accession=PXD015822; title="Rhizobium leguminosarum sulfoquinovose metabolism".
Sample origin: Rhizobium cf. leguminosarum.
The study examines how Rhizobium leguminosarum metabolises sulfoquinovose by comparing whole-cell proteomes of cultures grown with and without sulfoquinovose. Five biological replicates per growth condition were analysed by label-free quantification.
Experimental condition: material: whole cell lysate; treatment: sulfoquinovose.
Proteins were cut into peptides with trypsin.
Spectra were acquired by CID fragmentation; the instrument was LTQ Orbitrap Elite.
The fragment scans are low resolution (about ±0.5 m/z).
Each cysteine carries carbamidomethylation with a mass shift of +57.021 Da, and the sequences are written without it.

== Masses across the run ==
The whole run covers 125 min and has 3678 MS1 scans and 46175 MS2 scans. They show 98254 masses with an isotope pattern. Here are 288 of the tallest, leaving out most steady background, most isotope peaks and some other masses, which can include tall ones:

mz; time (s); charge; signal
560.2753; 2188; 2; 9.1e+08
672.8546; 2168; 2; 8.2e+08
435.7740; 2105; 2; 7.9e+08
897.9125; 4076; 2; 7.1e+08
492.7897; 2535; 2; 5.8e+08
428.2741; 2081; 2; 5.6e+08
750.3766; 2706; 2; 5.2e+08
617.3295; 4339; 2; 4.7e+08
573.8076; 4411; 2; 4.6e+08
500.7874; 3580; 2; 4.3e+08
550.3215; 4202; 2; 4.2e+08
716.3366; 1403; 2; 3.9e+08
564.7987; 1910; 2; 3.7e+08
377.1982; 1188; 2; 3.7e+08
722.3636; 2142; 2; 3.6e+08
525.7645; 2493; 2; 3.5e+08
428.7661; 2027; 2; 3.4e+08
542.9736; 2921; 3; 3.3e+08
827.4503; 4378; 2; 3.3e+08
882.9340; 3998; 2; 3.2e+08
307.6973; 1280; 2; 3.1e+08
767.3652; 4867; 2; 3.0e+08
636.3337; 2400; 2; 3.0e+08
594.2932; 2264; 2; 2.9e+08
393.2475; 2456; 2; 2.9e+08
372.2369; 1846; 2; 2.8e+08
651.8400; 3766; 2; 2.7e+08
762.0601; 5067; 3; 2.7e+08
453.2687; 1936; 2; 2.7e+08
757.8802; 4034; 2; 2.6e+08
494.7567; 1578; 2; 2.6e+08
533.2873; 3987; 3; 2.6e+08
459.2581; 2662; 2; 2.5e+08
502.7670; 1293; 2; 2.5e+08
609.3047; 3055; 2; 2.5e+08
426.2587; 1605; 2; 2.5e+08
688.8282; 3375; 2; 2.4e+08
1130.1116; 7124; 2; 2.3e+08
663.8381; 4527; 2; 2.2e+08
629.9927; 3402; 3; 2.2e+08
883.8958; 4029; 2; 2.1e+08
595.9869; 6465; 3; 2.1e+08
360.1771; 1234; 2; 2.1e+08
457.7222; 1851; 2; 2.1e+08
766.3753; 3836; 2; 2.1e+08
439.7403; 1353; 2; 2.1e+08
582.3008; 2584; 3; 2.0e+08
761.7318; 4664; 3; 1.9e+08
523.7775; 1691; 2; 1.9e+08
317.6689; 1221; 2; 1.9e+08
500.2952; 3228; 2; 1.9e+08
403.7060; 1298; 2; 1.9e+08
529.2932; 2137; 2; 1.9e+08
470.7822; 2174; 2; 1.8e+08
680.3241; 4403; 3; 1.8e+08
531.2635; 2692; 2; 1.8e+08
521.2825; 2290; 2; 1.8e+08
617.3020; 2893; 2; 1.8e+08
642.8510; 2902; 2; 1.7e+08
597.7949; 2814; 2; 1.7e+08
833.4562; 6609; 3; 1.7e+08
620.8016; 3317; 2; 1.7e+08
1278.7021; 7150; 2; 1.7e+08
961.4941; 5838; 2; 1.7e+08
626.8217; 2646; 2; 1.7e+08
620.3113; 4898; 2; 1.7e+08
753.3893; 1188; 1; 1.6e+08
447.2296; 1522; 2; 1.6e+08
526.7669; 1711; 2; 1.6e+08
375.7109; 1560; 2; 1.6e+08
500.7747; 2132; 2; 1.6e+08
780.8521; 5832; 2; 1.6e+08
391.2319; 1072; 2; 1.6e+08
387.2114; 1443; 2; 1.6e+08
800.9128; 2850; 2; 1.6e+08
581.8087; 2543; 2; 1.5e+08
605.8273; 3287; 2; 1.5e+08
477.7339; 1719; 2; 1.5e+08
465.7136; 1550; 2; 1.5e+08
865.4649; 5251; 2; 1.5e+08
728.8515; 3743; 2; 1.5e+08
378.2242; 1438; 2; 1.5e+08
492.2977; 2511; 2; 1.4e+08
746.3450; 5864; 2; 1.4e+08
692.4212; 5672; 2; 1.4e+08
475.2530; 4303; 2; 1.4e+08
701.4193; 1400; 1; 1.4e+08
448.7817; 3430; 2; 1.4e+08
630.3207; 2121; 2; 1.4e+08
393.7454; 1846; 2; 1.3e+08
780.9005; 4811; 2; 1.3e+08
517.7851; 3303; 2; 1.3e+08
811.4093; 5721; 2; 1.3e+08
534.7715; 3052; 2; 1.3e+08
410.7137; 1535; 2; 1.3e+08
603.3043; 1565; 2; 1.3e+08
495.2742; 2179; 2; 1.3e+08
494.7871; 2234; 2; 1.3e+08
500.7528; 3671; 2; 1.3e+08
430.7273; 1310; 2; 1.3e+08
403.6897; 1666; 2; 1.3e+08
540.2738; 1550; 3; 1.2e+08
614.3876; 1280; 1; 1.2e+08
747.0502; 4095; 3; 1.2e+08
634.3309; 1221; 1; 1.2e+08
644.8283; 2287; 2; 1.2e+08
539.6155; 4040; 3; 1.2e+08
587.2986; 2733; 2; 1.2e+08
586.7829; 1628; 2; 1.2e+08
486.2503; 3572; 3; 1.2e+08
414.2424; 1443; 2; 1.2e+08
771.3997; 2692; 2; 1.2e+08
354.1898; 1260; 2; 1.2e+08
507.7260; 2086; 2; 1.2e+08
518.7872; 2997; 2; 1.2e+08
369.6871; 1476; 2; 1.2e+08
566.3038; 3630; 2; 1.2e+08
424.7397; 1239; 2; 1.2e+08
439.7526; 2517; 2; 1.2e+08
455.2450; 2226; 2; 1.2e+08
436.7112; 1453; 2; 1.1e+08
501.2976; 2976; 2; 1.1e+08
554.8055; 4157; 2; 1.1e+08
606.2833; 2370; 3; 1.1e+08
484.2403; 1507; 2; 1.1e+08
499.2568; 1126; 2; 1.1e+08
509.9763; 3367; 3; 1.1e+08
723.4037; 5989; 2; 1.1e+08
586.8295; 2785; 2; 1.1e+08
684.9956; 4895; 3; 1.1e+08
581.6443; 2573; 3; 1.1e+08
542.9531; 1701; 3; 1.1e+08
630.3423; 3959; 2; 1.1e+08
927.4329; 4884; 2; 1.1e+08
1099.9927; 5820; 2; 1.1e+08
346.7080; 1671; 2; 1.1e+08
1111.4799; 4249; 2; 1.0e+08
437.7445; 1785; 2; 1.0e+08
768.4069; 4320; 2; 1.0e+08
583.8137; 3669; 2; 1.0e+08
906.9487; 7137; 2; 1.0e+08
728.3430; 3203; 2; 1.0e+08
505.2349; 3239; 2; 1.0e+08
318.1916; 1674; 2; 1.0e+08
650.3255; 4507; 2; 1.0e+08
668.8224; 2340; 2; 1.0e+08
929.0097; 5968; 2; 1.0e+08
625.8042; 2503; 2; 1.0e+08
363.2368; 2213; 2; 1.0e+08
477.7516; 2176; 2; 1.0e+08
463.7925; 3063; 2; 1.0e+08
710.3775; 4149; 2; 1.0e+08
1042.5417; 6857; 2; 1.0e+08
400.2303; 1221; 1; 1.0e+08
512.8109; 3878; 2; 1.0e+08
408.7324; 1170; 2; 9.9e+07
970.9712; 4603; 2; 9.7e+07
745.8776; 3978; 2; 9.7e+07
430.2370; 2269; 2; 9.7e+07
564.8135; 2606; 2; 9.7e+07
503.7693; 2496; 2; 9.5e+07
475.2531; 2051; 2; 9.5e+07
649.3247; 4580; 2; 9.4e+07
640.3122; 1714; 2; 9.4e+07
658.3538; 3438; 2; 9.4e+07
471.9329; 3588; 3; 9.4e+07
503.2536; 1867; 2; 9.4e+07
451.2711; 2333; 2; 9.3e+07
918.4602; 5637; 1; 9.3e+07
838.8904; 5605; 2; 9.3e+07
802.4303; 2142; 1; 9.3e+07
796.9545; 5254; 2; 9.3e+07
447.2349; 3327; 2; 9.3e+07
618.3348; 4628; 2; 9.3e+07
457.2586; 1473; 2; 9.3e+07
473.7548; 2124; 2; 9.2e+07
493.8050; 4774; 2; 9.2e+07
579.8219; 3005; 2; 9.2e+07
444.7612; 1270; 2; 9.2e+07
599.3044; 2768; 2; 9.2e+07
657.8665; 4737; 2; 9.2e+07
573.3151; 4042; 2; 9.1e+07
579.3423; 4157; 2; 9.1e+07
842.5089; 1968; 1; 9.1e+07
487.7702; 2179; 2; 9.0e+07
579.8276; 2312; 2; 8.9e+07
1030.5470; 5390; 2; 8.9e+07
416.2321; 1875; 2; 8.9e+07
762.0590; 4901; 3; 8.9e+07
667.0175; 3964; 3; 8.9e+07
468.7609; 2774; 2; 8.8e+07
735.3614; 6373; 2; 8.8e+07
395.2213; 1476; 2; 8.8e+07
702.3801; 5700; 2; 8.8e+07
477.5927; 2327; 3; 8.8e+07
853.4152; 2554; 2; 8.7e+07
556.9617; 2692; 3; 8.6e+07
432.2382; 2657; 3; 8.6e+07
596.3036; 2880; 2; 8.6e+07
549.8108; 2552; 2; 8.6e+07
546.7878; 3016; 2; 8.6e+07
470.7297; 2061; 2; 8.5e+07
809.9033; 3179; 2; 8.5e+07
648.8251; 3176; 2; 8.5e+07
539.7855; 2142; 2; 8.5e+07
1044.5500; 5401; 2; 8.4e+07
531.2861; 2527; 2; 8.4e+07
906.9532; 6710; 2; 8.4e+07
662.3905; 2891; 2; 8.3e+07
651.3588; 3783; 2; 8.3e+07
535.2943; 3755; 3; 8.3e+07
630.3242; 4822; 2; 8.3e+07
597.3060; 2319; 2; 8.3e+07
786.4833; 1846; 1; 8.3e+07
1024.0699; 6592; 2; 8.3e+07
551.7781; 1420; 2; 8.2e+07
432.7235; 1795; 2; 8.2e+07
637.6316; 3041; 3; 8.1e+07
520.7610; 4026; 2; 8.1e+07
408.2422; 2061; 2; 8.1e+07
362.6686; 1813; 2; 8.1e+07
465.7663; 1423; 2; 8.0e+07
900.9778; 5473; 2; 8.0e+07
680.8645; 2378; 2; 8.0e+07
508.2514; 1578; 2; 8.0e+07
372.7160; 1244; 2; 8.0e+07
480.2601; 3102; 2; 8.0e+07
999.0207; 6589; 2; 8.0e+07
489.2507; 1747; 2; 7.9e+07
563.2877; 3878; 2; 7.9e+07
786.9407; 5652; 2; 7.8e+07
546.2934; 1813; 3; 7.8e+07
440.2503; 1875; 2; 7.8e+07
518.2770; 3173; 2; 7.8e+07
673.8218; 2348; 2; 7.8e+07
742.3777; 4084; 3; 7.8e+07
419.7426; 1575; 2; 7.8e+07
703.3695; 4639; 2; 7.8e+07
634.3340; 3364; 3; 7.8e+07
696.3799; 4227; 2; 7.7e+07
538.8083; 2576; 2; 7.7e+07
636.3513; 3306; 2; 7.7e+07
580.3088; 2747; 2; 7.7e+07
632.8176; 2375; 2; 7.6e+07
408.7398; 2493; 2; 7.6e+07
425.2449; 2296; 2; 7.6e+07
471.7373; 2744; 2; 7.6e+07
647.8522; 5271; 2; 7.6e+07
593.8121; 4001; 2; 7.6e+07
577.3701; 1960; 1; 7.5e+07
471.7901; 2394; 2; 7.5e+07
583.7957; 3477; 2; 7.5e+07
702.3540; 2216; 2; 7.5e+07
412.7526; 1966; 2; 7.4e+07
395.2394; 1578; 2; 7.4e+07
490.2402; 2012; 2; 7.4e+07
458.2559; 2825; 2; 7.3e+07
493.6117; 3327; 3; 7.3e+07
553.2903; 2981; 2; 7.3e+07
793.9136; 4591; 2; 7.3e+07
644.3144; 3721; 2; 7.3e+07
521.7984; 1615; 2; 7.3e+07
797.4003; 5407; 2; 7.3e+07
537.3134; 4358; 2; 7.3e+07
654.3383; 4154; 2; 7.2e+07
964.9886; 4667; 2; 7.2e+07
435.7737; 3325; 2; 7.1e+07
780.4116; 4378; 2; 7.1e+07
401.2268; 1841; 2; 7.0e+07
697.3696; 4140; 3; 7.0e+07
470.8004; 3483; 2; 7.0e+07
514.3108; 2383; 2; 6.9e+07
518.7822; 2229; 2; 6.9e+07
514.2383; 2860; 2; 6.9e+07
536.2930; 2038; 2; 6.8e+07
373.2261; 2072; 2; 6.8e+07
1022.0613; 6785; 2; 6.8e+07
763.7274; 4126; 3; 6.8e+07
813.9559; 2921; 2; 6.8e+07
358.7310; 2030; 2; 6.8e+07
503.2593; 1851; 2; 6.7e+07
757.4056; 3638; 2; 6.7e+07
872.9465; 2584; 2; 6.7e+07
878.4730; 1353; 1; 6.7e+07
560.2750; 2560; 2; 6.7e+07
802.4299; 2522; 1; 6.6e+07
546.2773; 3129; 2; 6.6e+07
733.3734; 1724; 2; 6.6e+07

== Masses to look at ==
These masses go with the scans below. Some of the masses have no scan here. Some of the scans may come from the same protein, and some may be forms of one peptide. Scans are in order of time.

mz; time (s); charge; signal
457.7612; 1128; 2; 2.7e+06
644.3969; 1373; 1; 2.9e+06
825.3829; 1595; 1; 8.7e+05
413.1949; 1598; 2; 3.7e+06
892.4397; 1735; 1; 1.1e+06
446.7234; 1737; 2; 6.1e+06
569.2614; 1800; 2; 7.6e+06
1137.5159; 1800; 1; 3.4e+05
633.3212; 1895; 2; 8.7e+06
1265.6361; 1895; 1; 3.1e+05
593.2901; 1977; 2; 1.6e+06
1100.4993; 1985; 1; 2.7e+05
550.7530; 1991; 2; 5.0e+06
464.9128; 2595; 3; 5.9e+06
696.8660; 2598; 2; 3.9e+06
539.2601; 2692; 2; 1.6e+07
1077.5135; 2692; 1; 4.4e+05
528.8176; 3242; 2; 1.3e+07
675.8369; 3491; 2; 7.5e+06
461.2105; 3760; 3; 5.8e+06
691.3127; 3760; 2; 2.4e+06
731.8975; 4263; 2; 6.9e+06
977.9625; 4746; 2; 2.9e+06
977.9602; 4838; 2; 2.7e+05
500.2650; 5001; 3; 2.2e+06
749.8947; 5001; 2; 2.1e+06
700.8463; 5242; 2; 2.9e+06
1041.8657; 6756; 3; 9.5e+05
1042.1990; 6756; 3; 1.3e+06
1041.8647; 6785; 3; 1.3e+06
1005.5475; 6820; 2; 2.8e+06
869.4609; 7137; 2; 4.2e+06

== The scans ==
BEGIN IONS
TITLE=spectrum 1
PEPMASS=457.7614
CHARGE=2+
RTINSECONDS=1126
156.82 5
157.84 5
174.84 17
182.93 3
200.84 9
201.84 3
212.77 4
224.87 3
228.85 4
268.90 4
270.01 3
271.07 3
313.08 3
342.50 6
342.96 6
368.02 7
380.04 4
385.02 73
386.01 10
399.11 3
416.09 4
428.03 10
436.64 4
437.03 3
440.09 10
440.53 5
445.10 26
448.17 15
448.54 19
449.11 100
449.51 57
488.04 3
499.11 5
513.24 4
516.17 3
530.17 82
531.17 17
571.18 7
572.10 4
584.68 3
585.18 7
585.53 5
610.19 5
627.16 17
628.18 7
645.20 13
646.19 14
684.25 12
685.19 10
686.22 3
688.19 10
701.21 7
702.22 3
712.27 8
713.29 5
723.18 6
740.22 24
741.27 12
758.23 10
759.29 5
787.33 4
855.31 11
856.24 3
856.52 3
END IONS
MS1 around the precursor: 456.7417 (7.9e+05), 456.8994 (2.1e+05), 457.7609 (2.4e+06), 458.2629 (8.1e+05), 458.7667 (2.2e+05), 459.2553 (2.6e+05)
Peptide call: RIDNQLR
Estimated confidence: 85%
Other contenders: something else (15%)
Protein: Protein translocase subunit SecA (secA, A0A7Y2W7H9, Rhizobium laguerreae)
Peak identities: 174.84: y1 | 416.09: y3 | 530.17: y4 | 645.20: y5 | 758.23: y6 | 385.02: b3 | 499.11: b4 | 627.16: b5 | 740.22: b6 | 399.11: y3-NH3 | 368.02: b3-NH3 | 610.19: b5-NH3 | 723.18: b6-NH3 | 712.27: a6 | 448.54: precursor-H2O^2 | 449.51: precursor-NH3^2 | 386.01: b3+i | 531.17: y4+i | 759.29: y6+i

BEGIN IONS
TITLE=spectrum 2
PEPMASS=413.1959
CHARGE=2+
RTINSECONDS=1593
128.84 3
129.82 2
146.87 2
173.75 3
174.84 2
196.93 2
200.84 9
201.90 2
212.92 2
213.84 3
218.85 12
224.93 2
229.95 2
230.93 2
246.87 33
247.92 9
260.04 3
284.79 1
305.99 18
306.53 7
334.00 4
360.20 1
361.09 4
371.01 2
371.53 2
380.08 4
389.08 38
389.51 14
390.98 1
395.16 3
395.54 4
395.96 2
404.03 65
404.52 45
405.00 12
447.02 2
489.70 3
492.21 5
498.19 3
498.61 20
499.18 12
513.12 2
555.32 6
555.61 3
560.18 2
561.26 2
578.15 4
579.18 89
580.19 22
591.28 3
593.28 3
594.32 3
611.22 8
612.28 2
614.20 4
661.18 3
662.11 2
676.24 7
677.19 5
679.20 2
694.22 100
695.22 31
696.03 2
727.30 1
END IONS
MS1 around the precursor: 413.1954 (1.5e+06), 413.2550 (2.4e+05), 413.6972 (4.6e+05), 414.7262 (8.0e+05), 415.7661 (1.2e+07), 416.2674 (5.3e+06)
Peptide call: MDSMLTK
Estimated confidence: 99%
Other contenders: none
Protein: Protein translocase subunit SecA (secA, A0A7Y2W7H9, Rhizobium laguerreae)
Peak identities: 146.87: y1 | 361.09: y3 | 492.21: y4 | 579.18: y5 | 694.22: y6 | 246.87: b2 | 334.00: b3 | 578.15: b5 | 679.20: b6 | 561.26: y5-H2O | 676.24: y6-H2O | 447.02: b4-H2O | 661.18: b6-H2O | 218.85: a2 | 305.99: a3 | 404.03: precursor-H2O^2 | 580.19: y5+i | 695.22: y6+i

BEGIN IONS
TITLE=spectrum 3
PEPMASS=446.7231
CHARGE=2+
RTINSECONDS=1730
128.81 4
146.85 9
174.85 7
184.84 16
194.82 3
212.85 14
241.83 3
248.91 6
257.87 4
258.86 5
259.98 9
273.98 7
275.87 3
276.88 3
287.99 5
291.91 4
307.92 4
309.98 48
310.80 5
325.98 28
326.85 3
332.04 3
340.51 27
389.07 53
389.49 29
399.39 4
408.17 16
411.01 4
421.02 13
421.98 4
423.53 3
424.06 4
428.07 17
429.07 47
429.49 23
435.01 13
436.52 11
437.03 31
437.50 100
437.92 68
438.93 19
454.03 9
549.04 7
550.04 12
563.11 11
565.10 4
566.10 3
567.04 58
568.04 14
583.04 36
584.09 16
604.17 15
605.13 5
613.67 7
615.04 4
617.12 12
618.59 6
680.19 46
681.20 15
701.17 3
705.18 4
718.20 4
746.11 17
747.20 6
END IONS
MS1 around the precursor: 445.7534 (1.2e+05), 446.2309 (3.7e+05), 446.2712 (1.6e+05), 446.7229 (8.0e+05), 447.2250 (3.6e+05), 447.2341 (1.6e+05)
Peptide call: DPLQEYK
Estimated confidence: 99%
Other contenders: none
Protein: Protein translocase subunit SecA (secA, A0A7Y2W7H9, Rhizobium laguerreae)
Peak identities: 146.85: y1 | 309.98: y2 | 567.04: y4 | 680.19: y5 | 340.51: y5^2 | 389.07: y6^2 | 212.85: b2 | 325.98: b3 | 454.03: b4 | 583.04: b5 | 746.11: b6 | 128.81: y1-H2O | 291.91: y2-H2O | 421.02: y3-H2O | 549.04: y4-H2O | 550.04: y4-NH3 | 194.82: b2-H2O | 307.92: b3-H2O | 565.10: b5-H2O | 184.84: a2 | 437.50: precursor-H2O^2 | 568.04: y4+i | 584.09: b5+i | 681.20: y5+i | 747.20: b6+i

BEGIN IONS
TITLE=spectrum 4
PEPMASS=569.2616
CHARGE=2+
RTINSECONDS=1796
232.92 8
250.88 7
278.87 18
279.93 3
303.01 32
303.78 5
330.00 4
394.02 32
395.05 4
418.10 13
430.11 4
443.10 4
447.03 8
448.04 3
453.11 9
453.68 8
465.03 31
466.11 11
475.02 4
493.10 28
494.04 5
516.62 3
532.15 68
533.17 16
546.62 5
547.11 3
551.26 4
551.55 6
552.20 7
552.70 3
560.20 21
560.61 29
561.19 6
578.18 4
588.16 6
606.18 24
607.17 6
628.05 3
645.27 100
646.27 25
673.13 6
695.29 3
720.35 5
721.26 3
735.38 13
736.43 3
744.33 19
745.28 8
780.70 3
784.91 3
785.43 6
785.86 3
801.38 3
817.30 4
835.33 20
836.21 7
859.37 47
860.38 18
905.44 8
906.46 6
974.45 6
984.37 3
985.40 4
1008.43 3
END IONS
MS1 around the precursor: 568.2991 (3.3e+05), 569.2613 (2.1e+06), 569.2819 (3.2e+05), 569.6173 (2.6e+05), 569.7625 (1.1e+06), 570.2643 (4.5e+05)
Peptide call: YDDVLNDQR
Estimated confidence: 99%
Other contenders: none
Protein: Protein translocase subunit SecA (secA, A0A7Y2W7H9, Rhizobium laguerreae)
Peak identities: 303.01: y2 | 418.10: y3 | 532.15: y4 | 645.27: y5 | 744.33: y6 | 859.37: y7 | 430.11: y7^2 | 974.45: y8 | 278.87: b2 | 394.02: b3 | 493.10: b4 | 606.18: b5 | 720.35: b6 | 835.33: b7 | 475.02: b4-H2O | 588.16: b5-H2O | 817.30: b7-H2O | 578.18: a5 | 560.20: precursor-H2O^2 | 395.05: b3+i | 494.04: b4+i | 533.17: y4+i | 607.17: b5+i | 646.27: y5+i | 745.28: y6+i | 836.21: b7+i | 860.38: y7+i

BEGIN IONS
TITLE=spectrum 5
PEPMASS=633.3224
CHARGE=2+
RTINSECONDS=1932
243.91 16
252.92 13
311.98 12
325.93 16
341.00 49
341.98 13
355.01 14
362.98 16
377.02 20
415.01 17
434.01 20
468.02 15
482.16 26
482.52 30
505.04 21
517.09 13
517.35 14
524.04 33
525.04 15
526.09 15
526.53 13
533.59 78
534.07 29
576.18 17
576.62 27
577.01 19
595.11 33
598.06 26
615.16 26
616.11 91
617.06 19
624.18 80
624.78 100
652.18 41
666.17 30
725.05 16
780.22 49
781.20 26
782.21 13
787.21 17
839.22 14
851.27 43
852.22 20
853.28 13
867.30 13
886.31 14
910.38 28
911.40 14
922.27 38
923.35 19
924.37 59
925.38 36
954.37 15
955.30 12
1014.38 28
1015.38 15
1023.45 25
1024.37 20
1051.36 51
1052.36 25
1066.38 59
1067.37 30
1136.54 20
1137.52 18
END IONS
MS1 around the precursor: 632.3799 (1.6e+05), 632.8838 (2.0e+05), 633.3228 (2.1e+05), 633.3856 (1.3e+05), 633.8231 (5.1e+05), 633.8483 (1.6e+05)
Peptide call: LTEAANAAFTEK
Estimated confidence: 99%
Other contenders: none
Protein: Protein translocase subunit SecA (secA, A0A7Y2W7H9, Rhizobium laguerreae)
Peak identities: 377.02: y3 | 524.04: y4 | 595.11: y5 | 666.17: y6 | 780.22: y7 | 851.27: y8 | 922.27: y9 | 1051.36: y10 | 576.62: y11^2 | 415.01: b4 | 325.93: b3-H2O | 468.02: b5-H2O | 624.18: precursor-H2O^2 | 525.04: y4+i | 781.20: y7+i | 852.22: y8+i | 923.35: y9+i | 1052.36: y10+i

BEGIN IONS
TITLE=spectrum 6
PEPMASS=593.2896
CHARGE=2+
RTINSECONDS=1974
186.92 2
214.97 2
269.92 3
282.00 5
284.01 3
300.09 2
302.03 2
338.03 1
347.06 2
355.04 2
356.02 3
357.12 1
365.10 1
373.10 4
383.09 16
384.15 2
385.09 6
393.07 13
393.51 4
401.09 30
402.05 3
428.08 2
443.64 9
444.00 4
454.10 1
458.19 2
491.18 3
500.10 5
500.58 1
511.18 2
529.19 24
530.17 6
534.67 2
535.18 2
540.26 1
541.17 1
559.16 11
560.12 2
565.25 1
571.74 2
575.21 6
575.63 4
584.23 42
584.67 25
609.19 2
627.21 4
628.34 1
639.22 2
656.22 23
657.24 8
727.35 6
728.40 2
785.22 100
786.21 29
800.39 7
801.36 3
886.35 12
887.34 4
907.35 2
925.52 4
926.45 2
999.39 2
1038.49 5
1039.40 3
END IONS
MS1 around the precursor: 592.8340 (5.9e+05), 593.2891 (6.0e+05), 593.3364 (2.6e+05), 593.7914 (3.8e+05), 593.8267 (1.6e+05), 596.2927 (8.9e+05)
Peptide call: ELGEVEAGPER
Estimated confidence: 80%
Other contenders: ELGEEVAGPER (10%)
Protein: Protein translocase subunit SecA (secA, A0A7Y2W7H9, Rhizobium laguerreae), if the peptide is right
Peak identities, assuming the first: 458.19: y4 | 529.19: y5 | 886.35: y8 | 443.64: y8^2 | 300.09: b3 | 657.24: b6 | 785.22: b8 | 383.09: y3-H2O | 1038.49: y10-H2O | 282.00: b3-H2O | 401.09: y3 or a4 | 584.23: precursor-H2O^2 | 530.17: y5+i | 786.21: b8+i | 887.34: y8+i

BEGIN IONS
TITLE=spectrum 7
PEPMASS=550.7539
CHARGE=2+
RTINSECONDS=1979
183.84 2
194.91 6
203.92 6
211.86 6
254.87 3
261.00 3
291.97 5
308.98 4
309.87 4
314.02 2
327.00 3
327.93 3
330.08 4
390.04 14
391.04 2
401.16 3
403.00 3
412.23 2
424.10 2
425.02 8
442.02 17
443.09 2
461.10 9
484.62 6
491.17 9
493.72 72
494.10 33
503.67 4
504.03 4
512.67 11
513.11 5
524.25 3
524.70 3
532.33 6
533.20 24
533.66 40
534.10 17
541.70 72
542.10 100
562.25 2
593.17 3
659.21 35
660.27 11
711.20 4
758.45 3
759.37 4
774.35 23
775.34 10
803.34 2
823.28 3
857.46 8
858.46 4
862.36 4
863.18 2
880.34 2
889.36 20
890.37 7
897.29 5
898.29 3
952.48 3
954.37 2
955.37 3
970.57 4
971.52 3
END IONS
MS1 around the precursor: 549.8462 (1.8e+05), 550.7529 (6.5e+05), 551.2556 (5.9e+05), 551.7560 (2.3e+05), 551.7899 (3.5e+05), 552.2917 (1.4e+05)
Peptide call: NPDDPATWGK
Estimated confidence: 99%
Other contenders: none
Protein: Protein translocase subunit SecA (secA, A0A7Y2W7H9, Rhizobium laguerreae)
Peak identities: 203.92: y2 | 390.04: y3 | 491.17: y4 | 562.25: y5 | 659.21: y6 | 774.35: y7 | 889.36: y8 | 493.72: y9^2 | 211.86: b2 | 327.00: b3 | 442.02: b4 | 711.20: b7 | 897.29: b8 | 954.37: b9 | 194.91: b2-NH3 | 308.98: b3-H2O | 424.10: b4-H2O | 425.02: b4-NH3 | 593.17: b6-NH3 | 880.34: b8-NH3 | 542.10: precursor-H2O^2 | 391.04: y3+i | 443.09: b4+i | 660.27: y6+i | 775.34: y7+i | 890.37: y8+i | 898.29: b8+i

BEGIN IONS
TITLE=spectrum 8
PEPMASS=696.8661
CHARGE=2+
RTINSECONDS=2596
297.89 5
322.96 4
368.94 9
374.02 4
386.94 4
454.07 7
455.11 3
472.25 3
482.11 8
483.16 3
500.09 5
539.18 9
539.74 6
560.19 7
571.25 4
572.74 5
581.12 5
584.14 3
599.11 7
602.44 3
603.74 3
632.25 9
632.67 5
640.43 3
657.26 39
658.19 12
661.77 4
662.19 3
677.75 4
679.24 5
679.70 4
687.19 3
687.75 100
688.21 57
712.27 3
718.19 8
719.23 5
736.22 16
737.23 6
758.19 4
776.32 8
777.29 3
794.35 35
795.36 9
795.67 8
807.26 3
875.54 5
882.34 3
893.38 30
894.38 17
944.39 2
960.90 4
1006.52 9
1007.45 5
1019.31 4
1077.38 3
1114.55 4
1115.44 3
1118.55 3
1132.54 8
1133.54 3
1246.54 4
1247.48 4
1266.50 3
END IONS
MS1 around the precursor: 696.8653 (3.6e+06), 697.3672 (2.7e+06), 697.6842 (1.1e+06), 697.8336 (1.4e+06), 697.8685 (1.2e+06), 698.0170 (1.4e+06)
Peptide call: EGEAIVHPWINK
Estimated confidence: 99%
Other contenders: none
Protein: Protein translocase subunit SecA (secA, A0A7Y2W7H9, Rhizobium laguerreae)
Peak identities: 374.02: y3 | 560.19: y4 | 657.26: y5 | 794.35: y6 | 893.38: y7 | 1006.52: y8 | 539.18: y9^2 | 603.74: y10^2 | 632.25: y11^2 | 386.94: b4 | 500.09: b5 | 599.11: b6 | 736.22: b7 | 1019.31: b9 | 1132.54: b10 | 776.32: y6-H2O | 368.94: b4-H2O | 482.11: b5-H2O | 581.12: b6-H2O | 718.19: b7-H2O | 1114.55: b10-H2O | 687.75: precursor-H2O^2 | 483.16: b5-H2O+i | 658.19: y5+i | 719.23: b7-H2O+i | 737.23: b7+i | 795.36: y6+i | 894.38: y7+i | 1007.45: y8+i | 1115.44: b10-H2O+i | 1133.54: b10+i

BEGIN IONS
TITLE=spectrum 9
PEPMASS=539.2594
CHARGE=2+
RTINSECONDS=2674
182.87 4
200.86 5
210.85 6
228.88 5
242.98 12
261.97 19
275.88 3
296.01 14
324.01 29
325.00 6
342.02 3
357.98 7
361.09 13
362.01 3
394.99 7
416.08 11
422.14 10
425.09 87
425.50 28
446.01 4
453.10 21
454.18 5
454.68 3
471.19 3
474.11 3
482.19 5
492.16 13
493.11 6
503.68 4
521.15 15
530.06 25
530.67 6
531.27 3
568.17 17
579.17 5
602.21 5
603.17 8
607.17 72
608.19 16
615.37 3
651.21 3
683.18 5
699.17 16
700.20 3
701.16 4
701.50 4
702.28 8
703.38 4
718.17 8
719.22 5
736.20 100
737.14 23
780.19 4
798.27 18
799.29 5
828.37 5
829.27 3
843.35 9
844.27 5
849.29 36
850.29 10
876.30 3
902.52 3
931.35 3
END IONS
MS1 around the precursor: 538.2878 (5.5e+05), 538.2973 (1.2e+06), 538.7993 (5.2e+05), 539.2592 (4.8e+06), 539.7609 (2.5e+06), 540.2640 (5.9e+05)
Peptide call: EVIEDMVDK
Estimated confidence: 99%
Other contenders: none
Protein: Protein translocase subunit SecA (secA, A0A7Y2W7H9, Rhizobium laguerreae)
Peak identities: 261.97: y2 | 361.09: y3 | 492.16: y4 | 607.17: y5 | 736.20: y6 | 849.29: y7 | 425.09: y7^2 | 342.02: b3 | 471.19: b4 | 474.11: y4-H2O | 718.17: y6-H2O | 416.08: y7-H2O^2 | 324.01: b3-H2O | 453.10: b4-H2O | 568.17: b5-H2O | 699.17: b6-H2O | 798.27: b7-H2O | 530.06: precursor-H2O^2 | 362.01: y3+i | 454.18: b4-H2O+i | 493.11: y4+i | 608.19: y5+i | 700.20: b6-H2O+i | 737.14: y6+i | 799.29: b7-H2O+i | 850.29: y7+i

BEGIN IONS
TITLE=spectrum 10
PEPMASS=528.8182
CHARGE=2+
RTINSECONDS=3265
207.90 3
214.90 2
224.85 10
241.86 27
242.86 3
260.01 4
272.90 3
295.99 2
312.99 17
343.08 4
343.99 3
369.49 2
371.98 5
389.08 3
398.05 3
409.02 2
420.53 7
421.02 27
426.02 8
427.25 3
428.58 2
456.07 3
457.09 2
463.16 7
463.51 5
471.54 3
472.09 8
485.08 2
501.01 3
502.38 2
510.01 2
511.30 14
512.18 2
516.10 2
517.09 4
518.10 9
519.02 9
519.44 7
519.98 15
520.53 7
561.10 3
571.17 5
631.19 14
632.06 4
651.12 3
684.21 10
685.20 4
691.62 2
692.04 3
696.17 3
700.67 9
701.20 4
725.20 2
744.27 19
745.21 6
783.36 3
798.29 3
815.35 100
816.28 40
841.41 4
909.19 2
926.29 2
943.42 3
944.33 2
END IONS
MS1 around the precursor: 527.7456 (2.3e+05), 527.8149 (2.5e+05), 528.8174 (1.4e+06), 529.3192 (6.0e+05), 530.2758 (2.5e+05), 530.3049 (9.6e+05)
Peptide call: IQAIIEEIK
Estimated confidence: 99%
Other contenders: none
Protein: Protein translocase subunit SecA (secA, A0A7Y2W7H9, Rhizobium laguerreae)
Peak identities: 260.01: y2 | 389.08: y3 | 518.10: y4 | 631.19: y5 | 744.27: y6 | 815.35: y7 | 943.42: y8 | 241.86: b2 | 312.99: b3 | 426.02: b4 | 798.29: y7-NH3 | 224.85: b2-NH3 | 295.99: b3-NH3 | 409.02: b4-NH3 | 651.12: b6-NH3 | 511.30: a5 | 519.98: precursor-H2O^2 | 632.06: y5+i | 745.21: y6+i | 816.28: y7+i

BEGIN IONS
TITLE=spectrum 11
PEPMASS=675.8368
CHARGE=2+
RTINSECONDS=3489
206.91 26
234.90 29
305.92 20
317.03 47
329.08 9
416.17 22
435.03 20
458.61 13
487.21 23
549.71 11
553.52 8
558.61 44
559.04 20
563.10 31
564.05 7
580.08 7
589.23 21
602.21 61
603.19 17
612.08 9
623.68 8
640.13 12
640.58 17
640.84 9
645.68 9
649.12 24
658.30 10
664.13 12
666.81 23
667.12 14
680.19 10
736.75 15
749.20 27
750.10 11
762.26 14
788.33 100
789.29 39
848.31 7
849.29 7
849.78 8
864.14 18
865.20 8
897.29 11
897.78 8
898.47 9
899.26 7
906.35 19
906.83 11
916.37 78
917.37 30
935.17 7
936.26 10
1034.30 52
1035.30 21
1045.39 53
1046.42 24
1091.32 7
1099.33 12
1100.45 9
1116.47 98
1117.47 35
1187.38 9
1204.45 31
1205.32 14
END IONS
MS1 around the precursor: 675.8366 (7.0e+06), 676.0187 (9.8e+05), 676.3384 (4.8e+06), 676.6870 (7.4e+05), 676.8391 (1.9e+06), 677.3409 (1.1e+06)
Peptide call: AYAEQWDAVGLK
Estimated confidence: 99%
Other contenders: none
Protein: Protein translocase subunit SecA (secA, A0A7Y2W7H9, Rhizobium laguerreae)
Peak identities: 317.03: y3 | 416.17: y4 | 487.21: y5 | 602.21: y6 | 788.33: y7 | 916.37: y8 | 458.61: y8^2 | 1045.39: y9 | 1116.47: y10 | 558.61: y10^2 | 640.13: y11^2 | 234.90: b2 | 305.92: b3 | 435.03: b4 | 563.10: b5 | 749.20: b6 | 864.14: b7 | 935.17: b8 | 1034.30: b9 | 1091.32: b10 | 1204.45: b11 | 1187.38: b11-NH3 | 206.91: a2 | 666.81: precursor-H2O^2 | 564.05: b5+i | 603.19: y6+i | 750.10: b6+i | 789.29: y7+i | 865.20: b7+i | 917.37: y8+i | 1035.30: b9+i | 1046.42: y9+i | 1117.47: y10+i | 1205.32: b11+i

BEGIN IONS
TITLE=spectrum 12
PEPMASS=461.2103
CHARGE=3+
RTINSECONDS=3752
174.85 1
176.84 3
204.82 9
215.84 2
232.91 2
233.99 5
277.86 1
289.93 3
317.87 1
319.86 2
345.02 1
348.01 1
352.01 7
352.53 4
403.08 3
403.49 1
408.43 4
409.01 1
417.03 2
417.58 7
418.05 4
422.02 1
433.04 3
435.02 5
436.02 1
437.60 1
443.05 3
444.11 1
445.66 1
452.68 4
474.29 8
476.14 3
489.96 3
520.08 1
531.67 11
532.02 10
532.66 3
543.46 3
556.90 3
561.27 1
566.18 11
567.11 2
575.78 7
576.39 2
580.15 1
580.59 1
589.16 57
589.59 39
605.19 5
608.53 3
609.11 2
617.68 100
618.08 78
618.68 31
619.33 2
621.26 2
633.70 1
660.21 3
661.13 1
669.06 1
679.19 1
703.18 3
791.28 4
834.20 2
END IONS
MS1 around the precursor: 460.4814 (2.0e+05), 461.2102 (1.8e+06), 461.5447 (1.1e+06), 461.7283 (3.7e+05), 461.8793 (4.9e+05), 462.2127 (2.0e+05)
Peptide call: FGDDIMHYVER
Estimated confidence: 99%
Other contenders: none
Protein: Protein translocase subunit SecA (secA, A0A7Y2W7H9, Rhizobium laguerreae)
Peak identities: 403.08: y3 | 566.18: y4 | 703.18: y5 | 352.01: y5^2 | 417.58: y6^2 | 474.29: y7^2 | 531.67: y8^2 | 589.16: y9^2 | 617.68: y10^2 | 204.82: b2 | 435.02: b4 | 436.02: b4+i | 567.11: y4+i

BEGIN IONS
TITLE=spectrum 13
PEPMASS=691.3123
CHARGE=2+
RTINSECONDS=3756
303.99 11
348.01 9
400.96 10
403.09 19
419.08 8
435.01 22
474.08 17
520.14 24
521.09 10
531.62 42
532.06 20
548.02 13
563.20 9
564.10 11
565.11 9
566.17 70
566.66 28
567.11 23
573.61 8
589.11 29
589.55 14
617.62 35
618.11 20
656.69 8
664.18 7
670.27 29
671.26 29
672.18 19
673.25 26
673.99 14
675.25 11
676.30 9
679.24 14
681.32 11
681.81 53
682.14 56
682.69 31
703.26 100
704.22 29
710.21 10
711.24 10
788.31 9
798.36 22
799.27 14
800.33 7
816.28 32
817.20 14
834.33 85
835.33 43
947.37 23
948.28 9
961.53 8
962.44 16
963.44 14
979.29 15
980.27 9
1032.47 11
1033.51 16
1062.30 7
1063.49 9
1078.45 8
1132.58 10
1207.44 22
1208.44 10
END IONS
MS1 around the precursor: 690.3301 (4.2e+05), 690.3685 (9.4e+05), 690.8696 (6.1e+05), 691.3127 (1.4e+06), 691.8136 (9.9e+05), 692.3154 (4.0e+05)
The same neutral mass as scan 12, in a different charge state and at about the same time. The peaks in common include that scan's b4, y3, y4, y5, y8^2 and y10^2.
Peptide call: FGDDIMHYVER
Estimated confidence: 99%
Other contenders: none
Protein: Protein translocase subunit SecA (secA, A0A7Y2W7H9, Rhizobium laguerreae)
Peak identities: 303.99: y2 | 403.09: y3 | 566.17: y4 | 703.26: y5 | 834.33: y6 | 947.37: y7 | 1062.30: y8 | 531.62: y8^2 | 617.62: y10^2 | 435.01: b4 | 679.24: b6 | 816.28: b7 | 979.29: b8 | 1078.45: b9 | 1207.44: b10 | 520.14: a5 | 788.31: a7 | 682.14: precursor-H2O^2 | 704.22: y5+i | 817.20: b7+i | 835.33: y6+i | 948.28: y7+i | 980.27: b8+i | 1208.44: b10+i

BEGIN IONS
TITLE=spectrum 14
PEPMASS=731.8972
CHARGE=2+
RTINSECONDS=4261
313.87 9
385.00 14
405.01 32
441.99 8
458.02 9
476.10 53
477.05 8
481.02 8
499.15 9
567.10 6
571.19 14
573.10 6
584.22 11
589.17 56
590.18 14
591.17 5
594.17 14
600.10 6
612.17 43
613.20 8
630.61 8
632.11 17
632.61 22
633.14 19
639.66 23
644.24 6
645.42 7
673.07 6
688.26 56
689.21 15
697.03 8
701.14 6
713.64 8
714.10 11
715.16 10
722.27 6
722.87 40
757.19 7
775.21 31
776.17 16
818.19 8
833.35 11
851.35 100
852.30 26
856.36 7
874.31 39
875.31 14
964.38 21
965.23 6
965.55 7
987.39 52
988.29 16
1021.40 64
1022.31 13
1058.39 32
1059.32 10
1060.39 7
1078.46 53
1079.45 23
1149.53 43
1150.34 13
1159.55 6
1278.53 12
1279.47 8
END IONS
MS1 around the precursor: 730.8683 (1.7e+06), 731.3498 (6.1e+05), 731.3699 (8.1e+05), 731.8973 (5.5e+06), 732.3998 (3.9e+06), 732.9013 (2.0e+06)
Peptide call: ALEAGGLYVIATER
Estimated confidence: 99%
Other contenders: none
Protein: Protein translocase subunit SecA (secA, A0A7Y2W7H9, Rhizobium laguerreae)
Peak identities: 405.01: y3 | 476.10: y4 | 589.17: y5 | 688.26: y6 | 851.35: y7 | 964.38: y8 | 1021.40: y9 | 1078.46: y10 | 1149.53: y11 | 1278.53: y12 | 639.66: y12^2 | 313.87: b3 | 385.00: b4 | 441.99: b5 | 499.15: b6 | 612.17: b7 | 775.21: b8 | 874.31: b9 | 987.39: b10 | 1058.39: b11 | 1159.55: b12 | 458.02: y4-H2O | 571.19: y5-H2O | 833.35: y7-H2O | 481.02: b6-H2O | 594.17: b7-H2O | 757.19: b8-H2O | 856.36: b9-H2O | 584.22: a7 | 722.87: precursor-H2O^2 | 477.05: y4+i | 590.18: y5+i | 613.20: b7+i | 689.21: y6+i | 776.17: b8+i | 852.30: y7+i | 875.31: b9+i | 965.23: y8+i | 988.29: b10+i | 1022.31: y9+i | 1059.32: b11+i | 1079.45: y10+i | 1150.34: y11+i | 1279.47: y12+i

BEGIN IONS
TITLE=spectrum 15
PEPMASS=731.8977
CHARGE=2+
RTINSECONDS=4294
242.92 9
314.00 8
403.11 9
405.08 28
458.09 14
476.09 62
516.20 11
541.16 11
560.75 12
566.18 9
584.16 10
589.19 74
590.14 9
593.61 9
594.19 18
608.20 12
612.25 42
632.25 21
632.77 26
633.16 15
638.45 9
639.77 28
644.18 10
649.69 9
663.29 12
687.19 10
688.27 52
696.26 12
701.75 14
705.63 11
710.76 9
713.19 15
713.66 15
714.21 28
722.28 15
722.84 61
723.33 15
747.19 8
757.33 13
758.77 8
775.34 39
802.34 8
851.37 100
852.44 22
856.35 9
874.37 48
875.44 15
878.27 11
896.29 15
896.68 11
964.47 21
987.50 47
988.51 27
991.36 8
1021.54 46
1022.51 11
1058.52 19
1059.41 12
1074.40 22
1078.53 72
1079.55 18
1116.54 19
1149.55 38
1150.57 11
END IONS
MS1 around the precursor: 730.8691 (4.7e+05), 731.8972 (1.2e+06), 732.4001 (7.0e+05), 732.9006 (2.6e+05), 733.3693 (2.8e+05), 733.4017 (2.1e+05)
Same precursor as scan 14. Recurring here: that scan's y5, y6, y7, y8, y9, y10, y11 and y12^2.
Peptide call: ALEAGGLYVIATER
Estimated confidence: 99%
Other contenders: none
Protein: Protein translocase subunit SecA (secA, A0A7Y2W7H9, Rhizobium laguerreae)
Peak identities: 405.08: y3 | 476.09: y4 | 589.19: y5 | 688.27: y6 | 851.37: y7 | 964.47: y8 | 1021.54: y9 | 1078.53: y10 | 1149.55: y11 | 639.77: y12^2 | 696.26: y13^2 | 314.00: b3 | 612.25: b7 | 775.34: b8 | 874.37: b9 | 987.50: b10 | 1058.52: b11 | 594.19: b7-H2O | 757.33: b8-H2O | 856.35: b9-H2O | 722.84: precursor-H2O^2 | 590.14: y5+i | 852.44: y7+i | 875.44: b9+i | 988.51: b10+i | 1022.51: y9+i | 1059.41: b11+i | 1079.55: y10+i | 1150.57: y11+i

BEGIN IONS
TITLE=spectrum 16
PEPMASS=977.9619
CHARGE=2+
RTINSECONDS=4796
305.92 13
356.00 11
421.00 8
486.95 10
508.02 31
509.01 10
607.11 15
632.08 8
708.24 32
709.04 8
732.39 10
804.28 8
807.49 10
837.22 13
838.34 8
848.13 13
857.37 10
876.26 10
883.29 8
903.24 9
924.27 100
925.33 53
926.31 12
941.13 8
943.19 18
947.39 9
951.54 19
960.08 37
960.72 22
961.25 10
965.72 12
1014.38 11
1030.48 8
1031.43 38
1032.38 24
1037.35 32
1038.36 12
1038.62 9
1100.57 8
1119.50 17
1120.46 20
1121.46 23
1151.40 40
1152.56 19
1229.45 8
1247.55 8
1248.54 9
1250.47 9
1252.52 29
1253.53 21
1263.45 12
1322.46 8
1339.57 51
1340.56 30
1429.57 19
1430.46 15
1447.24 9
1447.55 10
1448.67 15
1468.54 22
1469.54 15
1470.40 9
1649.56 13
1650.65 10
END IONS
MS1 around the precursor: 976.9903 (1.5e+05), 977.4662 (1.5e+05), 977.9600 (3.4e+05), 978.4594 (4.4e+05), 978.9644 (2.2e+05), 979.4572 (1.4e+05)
Peptide call: LELMESTNISETVSDMR
Estimated confidence: 99%
Other contenders: none
Protein: Protein translocase subunit SecA (secA, A0A7Y2W7H9, Rhizobium laguerreae)
Peak identities: 305.92: y2 | 421.00: y3 | 508.02: y4 | 607.11: y5 | 708.24: y6 | 837.22: y7 | 924.27: y8 | 1037.35: y9 | 1151.40: y10 | 1252.52: y11 | 1339.57: y12 | 1468.54: y13 | 356.00: b3 | 804.28: b7 | 1031.43: b9 | 1247.55: b11 | 1447.55: b13 | 1649.56: b15 | 1322.46: y12-NH3 | 1014.38: b9-NH3 | 1229.45: b11-H2O | 1429.57: b13-H2O | 509.01: y4+i | 709.04: y6+i | 838.34: y7+i | 925.33: y8+i | 1032.38: b9+i | 1038.36: y9+i | 1152.56: y10+i | 1253.53: y11+i | 1340.56: y12+i | 1430.46: b13-H2O+i | 1469.54: y13+i | 1650.65: b15+i

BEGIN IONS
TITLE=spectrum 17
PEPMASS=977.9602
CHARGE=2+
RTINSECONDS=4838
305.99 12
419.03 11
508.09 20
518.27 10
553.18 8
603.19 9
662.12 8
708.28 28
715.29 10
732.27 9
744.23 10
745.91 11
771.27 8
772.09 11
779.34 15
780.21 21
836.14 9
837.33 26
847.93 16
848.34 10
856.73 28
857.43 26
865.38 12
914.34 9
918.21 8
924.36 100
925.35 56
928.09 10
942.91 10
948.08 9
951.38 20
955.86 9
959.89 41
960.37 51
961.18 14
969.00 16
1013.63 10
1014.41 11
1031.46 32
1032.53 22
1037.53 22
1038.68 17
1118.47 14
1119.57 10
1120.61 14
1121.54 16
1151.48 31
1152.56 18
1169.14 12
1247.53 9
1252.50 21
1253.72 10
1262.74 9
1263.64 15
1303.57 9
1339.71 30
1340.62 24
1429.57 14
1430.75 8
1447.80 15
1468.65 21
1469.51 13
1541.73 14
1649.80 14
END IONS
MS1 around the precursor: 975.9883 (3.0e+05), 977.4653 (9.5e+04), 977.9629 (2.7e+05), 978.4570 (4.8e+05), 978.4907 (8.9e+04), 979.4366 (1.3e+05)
The same precursor as scan 16. Shared peaks include scan 16's y6, y7, y8, y9, y10, y11, y12 and y13.
Peptide call: LELMESTNISETVSDMR
Estimated confidence: 99%
Other contenders: none
Protein: Protein translocase subunit SecA (secA, A0A7Y2W7H9, Rhizobium laguerreae)
Peak identities: 305.99: y2 | 508.09: y4 | 708.28: y6 | 837.33: y7 | 924.36: y8 | 1037.53: y9 | 1151.48: y10 | 1252.50: y11 | 1339.71: y12 | 1468.65: y13 | 1031.46: b9 | 1118.47: b10 | 1247.53: b11 | 1649.80: b15 | 1014.41: b9-NH3 | 1429.57: b13-H2O | 969.00: precursor-H2O^2 | 925.35: y8+i | 1032.53: b9+i | 1038.68: y9+i | 1119.57: b10+i | 1152.56: y10+i | 1340.62: y12+i | 1430.75: b13-H2O+i | 1469.51: y13+i

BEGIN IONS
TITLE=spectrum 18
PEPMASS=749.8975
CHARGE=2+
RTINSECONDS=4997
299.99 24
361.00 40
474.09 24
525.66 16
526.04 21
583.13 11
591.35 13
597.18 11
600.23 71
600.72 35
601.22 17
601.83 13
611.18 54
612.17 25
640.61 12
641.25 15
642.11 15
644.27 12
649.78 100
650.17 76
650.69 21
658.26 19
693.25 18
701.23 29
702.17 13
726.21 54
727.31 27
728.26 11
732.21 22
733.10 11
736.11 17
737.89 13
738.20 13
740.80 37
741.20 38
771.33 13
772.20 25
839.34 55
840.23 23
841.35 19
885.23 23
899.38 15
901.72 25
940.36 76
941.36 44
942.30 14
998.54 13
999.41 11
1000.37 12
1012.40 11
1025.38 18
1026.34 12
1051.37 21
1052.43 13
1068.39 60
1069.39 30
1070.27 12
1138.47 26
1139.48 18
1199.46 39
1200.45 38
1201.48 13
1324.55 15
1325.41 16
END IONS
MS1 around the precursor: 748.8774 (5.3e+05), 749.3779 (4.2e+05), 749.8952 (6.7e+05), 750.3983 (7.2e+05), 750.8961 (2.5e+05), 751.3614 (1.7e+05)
Peptide call: SIVMQTLDHLWR
Estimated confidence: 99%
Other contenders: none
Protein: Protein translocase subunit SecA (secA, A0A7Y2W7H9, Rhizobium laguerreae)
Peak identities: 361.00: y2 | 474.09: y3 | 611.18: y4 | 726.21: y5 | 839.34: y6 | 940.36: y7 | 1068.39: y8 | 1199.46: y9 | 600.23: y9^2 | 649.78: y10^2 | 299.99: b3 | 1025.38: b9 | 1138.47: b10 | 1324.55: b11 | 1051.37: y8-NH3 | 642.11: b6-H2O | 741.20: precursor-H2O^2 | 612.17: y4+i | 727.31: y5+i | 840.23: y6+i | 941.36: y7+i | 1026.34: b9+i | 1052.43: y8-NH3+i | 1069.39: y8+i | 1139.48: b10+i | 1325.41: b11+i

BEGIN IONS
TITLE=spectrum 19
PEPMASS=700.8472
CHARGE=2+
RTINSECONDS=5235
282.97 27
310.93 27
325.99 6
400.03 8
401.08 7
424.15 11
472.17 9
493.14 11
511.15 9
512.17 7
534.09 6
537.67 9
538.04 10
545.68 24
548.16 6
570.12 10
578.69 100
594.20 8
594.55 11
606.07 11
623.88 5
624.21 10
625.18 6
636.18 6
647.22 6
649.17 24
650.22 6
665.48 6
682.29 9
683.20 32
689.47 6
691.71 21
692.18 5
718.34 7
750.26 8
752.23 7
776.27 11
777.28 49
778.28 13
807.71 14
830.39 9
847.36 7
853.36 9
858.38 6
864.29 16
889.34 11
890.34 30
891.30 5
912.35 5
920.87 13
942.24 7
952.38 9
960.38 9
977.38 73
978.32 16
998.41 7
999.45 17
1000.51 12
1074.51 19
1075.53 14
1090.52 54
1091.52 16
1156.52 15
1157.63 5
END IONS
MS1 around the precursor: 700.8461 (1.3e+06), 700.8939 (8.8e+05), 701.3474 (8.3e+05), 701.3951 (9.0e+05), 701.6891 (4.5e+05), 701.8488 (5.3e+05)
Peptide call: FYLSLQDDLMR
Estimated confidence: 99%
Other contenders: none
Protein: Protein translocase subunit SecA (secA, A0A7Y2W7H9, Rhizobium laguerreae)
Peak identities: 534.09: y4 | 649.17: y5 | 777.28: y6 | 890.34: y7 | 977.38: y8 | 1090.52: y9 | 545.68: y9^2 | 310.93: b2 | 424.15: b3 | 511.15: b4 | 624.21: b5 | 752.23: b6 | 960.38: y8-NH3 | 493.14: b4-H2O | 282.97: a2 | 691.71: precursor-H2O^2 | 650.22: y5+i | 778.28: y6+i | 891.30: y7+i | 978.32: y8+i | 1091.52: y9+i

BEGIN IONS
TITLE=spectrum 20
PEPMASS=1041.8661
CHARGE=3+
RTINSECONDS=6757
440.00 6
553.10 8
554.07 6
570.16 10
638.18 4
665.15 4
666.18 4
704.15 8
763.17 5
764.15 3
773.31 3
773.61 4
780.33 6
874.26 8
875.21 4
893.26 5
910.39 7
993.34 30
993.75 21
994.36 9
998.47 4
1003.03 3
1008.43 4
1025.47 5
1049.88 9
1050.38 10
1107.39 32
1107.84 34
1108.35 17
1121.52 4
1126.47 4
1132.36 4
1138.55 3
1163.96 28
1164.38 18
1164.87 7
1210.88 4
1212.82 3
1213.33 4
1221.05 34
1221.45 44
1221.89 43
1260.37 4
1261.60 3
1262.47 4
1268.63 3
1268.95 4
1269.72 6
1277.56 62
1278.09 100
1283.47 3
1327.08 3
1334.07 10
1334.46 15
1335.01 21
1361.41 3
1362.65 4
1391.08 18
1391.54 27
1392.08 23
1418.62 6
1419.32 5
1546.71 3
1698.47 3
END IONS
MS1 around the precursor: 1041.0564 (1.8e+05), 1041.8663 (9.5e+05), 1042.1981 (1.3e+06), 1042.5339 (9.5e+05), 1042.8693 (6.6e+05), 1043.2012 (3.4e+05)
Peptide call: TGALNILNLDLPVEDWVKEEGIGEDDIR
Estimated confidence: 99%
Other contenders: none
Protein: Protein translocase subunit SecA (secA, A0A7Y2W7H9, Rhizobium laguerreae)
Peak identities: 704.15: y6 | 874.26: y8 | 1132.36: y10 | 1260.37: y11 | 773.31: y13^2 | 993.34: y17^2 | 1050.38: y18^2 | 1107.84: y19^2 | 1163.96: y20^2 | 1221.45: y21^2 | 1278.09: y22^2 | 1334.07: y23^2 | 1391.54: y24^2 | 570.16: b6 | 910.39: b9 | 1025.47: b10 | 1138.55: b11 | 1418.62: b26^2 | 1268.63: y22-H2O^2 | 440.00: b5-NH3 | 553.10: b6-NH3 | 666.18: b7-NH3 | 780.33: b8-NH3 | 1008.43: b10-NH3 | 1121.52: b11-NH3 | 875.21: y8+i

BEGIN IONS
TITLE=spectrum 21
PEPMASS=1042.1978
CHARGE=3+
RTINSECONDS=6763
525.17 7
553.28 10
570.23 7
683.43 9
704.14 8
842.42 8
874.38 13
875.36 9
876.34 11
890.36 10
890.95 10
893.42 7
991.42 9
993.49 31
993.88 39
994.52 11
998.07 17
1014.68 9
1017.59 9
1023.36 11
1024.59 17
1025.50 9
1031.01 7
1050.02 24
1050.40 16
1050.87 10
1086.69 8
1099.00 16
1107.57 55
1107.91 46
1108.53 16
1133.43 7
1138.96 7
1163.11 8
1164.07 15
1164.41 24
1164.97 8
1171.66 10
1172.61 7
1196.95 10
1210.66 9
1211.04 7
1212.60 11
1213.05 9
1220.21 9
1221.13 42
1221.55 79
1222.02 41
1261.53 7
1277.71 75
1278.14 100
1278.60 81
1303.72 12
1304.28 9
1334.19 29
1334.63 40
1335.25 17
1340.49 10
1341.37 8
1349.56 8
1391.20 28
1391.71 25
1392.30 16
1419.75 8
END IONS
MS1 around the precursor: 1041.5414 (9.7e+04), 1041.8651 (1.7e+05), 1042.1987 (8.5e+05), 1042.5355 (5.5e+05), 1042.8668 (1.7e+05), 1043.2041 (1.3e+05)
Peptide call: TGALNILNLDLPVEDWVKEEGIGEDDIR via the M+1 peak
Estimated confidence: 35%
Other contenders: something else (65%)
Protein: Protein translocase subunit SecA (secA, A0A7Y2W7H9, Rhizobium laguerreae), if the peptide is right
Peak identities: 704.14: y6 | 874.38: y8 | 993.88: y17^2 | 1050.02: y18^2 | 1107.57: y19^2 | 1164.41: y20^2 | 1221.55: y21^2 | 1277.71: y22^2 | 1334.19: y23^2 | 1391.20: y24^2 | 570.23: b6 | 683.43: b7 | 1210.66: b22^2 | 1303.72: b24^2 | 553.28: b6-NH3 | 893.42: b9-NH3 | 875.36: y8+i

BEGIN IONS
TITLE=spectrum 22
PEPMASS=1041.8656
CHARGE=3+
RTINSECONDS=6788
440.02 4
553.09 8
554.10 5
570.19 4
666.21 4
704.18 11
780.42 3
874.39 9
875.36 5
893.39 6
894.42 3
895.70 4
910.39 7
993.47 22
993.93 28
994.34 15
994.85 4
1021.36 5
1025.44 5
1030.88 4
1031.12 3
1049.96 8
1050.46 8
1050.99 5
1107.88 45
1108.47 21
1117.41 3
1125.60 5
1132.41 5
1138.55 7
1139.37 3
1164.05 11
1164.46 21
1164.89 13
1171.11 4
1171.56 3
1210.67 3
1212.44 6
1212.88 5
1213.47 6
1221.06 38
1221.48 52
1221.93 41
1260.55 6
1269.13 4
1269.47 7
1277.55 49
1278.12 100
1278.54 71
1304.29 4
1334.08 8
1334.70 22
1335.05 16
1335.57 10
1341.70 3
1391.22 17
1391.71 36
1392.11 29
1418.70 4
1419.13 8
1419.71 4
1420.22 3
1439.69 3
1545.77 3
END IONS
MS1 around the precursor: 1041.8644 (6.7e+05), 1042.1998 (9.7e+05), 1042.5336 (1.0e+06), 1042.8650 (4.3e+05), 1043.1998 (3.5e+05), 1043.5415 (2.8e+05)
Same precursor as scan 20. Shared peaks include that scan's y10, y11, y18^2, y19^2, y21^2, y22^2, y23^2 and y24^2.
Peptide call: TGALNILNLDLPVEDWVKEEGIGEDDIR
Estimated confidence: 99%
Other contenders: none
Protein: Protein translocase subunit SecA (secA, A0A7Y2W7H9, Rhizobium laguerreae)
Peak identities: 704.18: y6 | 874.39: y8 | 1132.41: y10 | 1260.55: y11 | 1545.77: y13 | 895.70: y15^2 | 993.93: y17^2 | 1049.96: y18^2 | 1107.88: y19^2 | 1164.46: y20^2 | 1221.48: y21^2 | 1278.12: y22^2 | 1334.08: y23^2 | 1391.22: y24^2 | 570.19: b6 | 910.39: b9 | 1025.44: b10 | 1138.55: b11 | 1334.70: b13 | 1125.60: b20^2 | 1210.67: b22^2 | 1419.13: b26^2 | 1341.70: y12-H2O | 780.42: b8-NH3 | 893.39: b9-NH3 | 875.36: y8+i | 894.42: b9-NH3+i | 1139.37: b11+i

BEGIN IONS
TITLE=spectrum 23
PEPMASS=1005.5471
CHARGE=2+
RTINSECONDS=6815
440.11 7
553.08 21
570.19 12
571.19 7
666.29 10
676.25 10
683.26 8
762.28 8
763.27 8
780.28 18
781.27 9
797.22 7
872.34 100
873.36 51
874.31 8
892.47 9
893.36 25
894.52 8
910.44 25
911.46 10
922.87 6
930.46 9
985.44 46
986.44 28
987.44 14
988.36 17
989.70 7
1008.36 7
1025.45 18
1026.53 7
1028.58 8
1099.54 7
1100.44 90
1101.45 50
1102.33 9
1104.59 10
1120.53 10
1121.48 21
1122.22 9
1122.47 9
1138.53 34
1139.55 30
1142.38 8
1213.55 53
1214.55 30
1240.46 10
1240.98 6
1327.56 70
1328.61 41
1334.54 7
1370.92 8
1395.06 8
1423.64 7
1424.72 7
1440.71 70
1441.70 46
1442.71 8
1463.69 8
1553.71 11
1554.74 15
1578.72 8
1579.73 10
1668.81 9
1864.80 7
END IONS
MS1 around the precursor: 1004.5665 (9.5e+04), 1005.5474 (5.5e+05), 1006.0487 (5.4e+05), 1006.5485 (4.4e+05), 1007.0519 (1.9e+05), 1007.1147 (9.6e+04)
Against scan 22, the neutral mass is about 1113.50 Da lighter. Recurring here: scan 22's b6, b9, b10, b11 and b13.
Peptide call: TGALNILNLDLPVEDWVK
Estimated confidence: 99%
Other contenders: none
Protein: Protein translocase subunit SecA (secA, A0A7Y2W7H9, Rhizobium laguerreae)
Peak identities: 676.25: y5 | 872.34: y7 | 985.44: y8 | 1100.44: y9 | 1213.55: y10 | 1327.56: y11 | 1440.71: y12 | 1553.71: y13 | 570.19: b6 | 683.26: b7 | 797.22: b8 | 910.44: b9 | 1025.45: b10 | 1138.53: b11 | 1334.54: b13 | 1463.69: b14 | 1578.72: b15 | 1423.64: y12-NH3 | 440.11: b5-NH3 | 553.08: b6-NH3 | 666.29: b7-NH3 | 780.28: b8-NH3 | 892.47: b9-H2O | 893.36: b9-NH3 | 1008.36: b10-NH3 | 1120.53: b11-H2O | 1121.48: b11-NH3 | 781.27: b8-NH3+i | 873.36: y7+i | 894.52: b9-NH3+i | 911.46: b9+i | 986.44: y8+i | 1026.53: b10+i | 1101.45: y9+i | 1139.55: b11+i | 1214.55: y10+i | 1328.61: y11+i | 1424.72: y12-NH3+i | 1441.70: y12+i

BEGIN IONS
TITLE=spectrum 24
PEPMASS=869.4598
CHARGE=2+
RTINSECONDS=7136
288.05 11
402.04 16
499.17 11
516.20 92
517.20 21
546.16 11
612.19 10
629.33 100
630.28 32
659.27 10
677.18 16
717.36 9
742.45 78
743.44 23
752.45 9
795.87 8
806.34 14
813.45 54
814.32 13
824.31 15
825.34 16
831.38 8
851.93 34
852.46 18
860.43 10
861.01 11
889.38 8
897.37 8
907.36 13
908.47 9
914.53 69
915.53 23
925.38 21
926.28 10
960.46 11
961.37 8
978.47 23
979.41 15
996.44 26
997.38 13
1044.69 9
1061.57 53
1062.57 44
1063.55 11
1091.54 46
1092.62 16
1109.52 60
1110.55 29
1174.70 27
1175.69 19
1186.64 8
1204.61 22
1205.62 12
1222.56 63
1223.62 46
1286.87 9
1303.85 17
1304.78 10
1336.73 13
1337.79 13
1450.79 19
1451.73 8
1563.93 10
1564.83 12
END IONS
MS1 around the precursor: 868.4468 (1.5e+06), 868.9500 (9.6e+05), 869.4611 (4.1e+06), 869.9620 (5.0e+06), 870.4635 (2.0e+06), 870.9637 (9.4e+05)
Peptide call: SEAFELFTALLNNLR
Estimated confidence: 99%
Other contenders: none
Protein: Protein translocase subunit SecA (secA, A0A7Y2W7H9, Rhizobium laguerreae)
Peak identities: 516.20: y4 | 629.33: y5 | 742.45: y6 | 813.45: y7 | 914.53: y8 | 1061.57: y9 | 1174.70: y10 | 1303.85: y11 | 1450.79: y12 | 288.05: b3 | 677.18: b6 | 824.31: b7 | 925.38: b8 | 996.44: b9 | 1109.52: b10 | 1222.56: b11 | 1336.73: b12 | 546.16: b5-H2O | 659.27: b6-H2O | 806.34: b7-H2O | 907.36: b8-H2O | 978.47: b9-H2O | 1091.54: b10-H2O | 1204.61: b11-H2O | 897.37: a8 | 860.43: precursor-H2O^2 | 517.20: y4+i | 630.28: y5+i | 743.44: y6+i | 814.32: y7+i | 908.47: b8-H2O+i | 915.53: y8+i | 926.28: b8+i | 979.41: b9-H2O+i | 997.38: b9+i | 1062.57: y9+i | 1092.62: b10-H2O+i | 1110.55: b10+i | 1175.69: y10+i | 1205.62: b11-H2O+i | 1223.62: b11+i | 1304.78: y11+i | 1337.79: b12+i | 1451.73: y12+i

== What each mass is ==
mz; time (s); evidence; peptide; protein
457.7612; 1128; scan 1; RIDNQLR; secA
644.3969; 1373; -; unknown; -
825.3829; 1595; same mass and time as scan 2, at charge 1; MDSMLTK; secA
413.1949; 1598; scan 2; MDSMLTK; secA
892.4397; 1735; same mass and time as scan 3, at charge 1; DPLQEYK; secA
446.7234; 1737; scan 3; DPLQEYK; secA
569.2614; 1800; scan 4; YDDVLNDQR; secA
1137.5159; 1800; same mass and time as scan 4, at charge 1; YDDVLNDQR; secA
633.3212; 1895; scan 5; LTEAANAAFTEK; secA
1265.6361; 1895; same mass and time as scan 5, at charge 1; LTEAANAAFTEK; secA
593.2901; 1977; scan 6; ELGEVEAGPER (uncertain); secA, if the peptide is right
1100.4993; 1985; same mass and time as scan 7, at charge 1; NPDDPATWGK; secA
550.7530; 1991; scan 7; NPDDPATWGK; secA
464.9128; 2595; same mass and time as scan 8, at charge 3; EGEAIVHPWINK; secA
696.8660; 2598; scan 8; EGEAIVHPWINK; secA
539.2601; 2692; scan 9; EVIEDMVDK; secA
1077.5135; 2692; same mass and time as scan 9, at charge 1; EVIEDMVDK; secA
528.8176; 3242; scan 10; IQAIIEEIK; secA
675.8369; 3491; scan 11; AYAEQWDAVGLK; secA
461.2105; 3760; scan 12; FGDDIMHYVER; secA
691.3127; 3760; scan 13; FGDDIMHYVER; secA
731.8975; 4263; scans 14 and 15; ALEAGGLYVIATER; secA
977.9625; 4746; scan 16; LELMESTNISETVSDMR; secA
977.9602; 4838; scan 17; LELMESTNISETVSDMR; secA
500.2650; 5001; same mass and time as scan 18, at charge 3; SIVMQTLDHLWR; secA
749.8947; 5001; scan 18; SIVMQTLDHLWR; secA
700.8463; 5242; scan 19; FYLSLQDDLMR; secA
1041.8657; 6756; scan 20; TGALNILNLDLPVEDWVKEEGIGEDDIR; secA
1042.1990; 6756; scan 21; TGALNILNLDLPVEDWVKEEGIGEDDIR via the M+1 peak (only a guess); secA, if the peptide is right
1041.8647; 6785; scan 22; TGALNILNLDLPVEDWVKEEGIGEDDIR; secA
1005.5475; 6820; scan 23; TGALNILNLDLPVEDWVK; secA
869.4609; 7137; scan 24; SEAFELFTALLNNLR; secA

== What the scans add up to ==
- Scans 1, 2, 3, 4, 5, 7, 8, 9, 10, 11, 12, 13, 14, 15, 16, 17, 18, 19, 20, 22, 23 and 24: 18 peptides of Protein translocase subunit SecA (secA, A0A7Y2W7H9, Rhizobium laguerreae). These scans cover residues 530-538, 544-557, 562-568, 582-592, 599-605, 610-621, 644-652, 660-676, 678-686, 692-731, 734-745, 749-771, 793-814 and 871-880 of its 905 residues. Scans 6 and 21 may belong here too.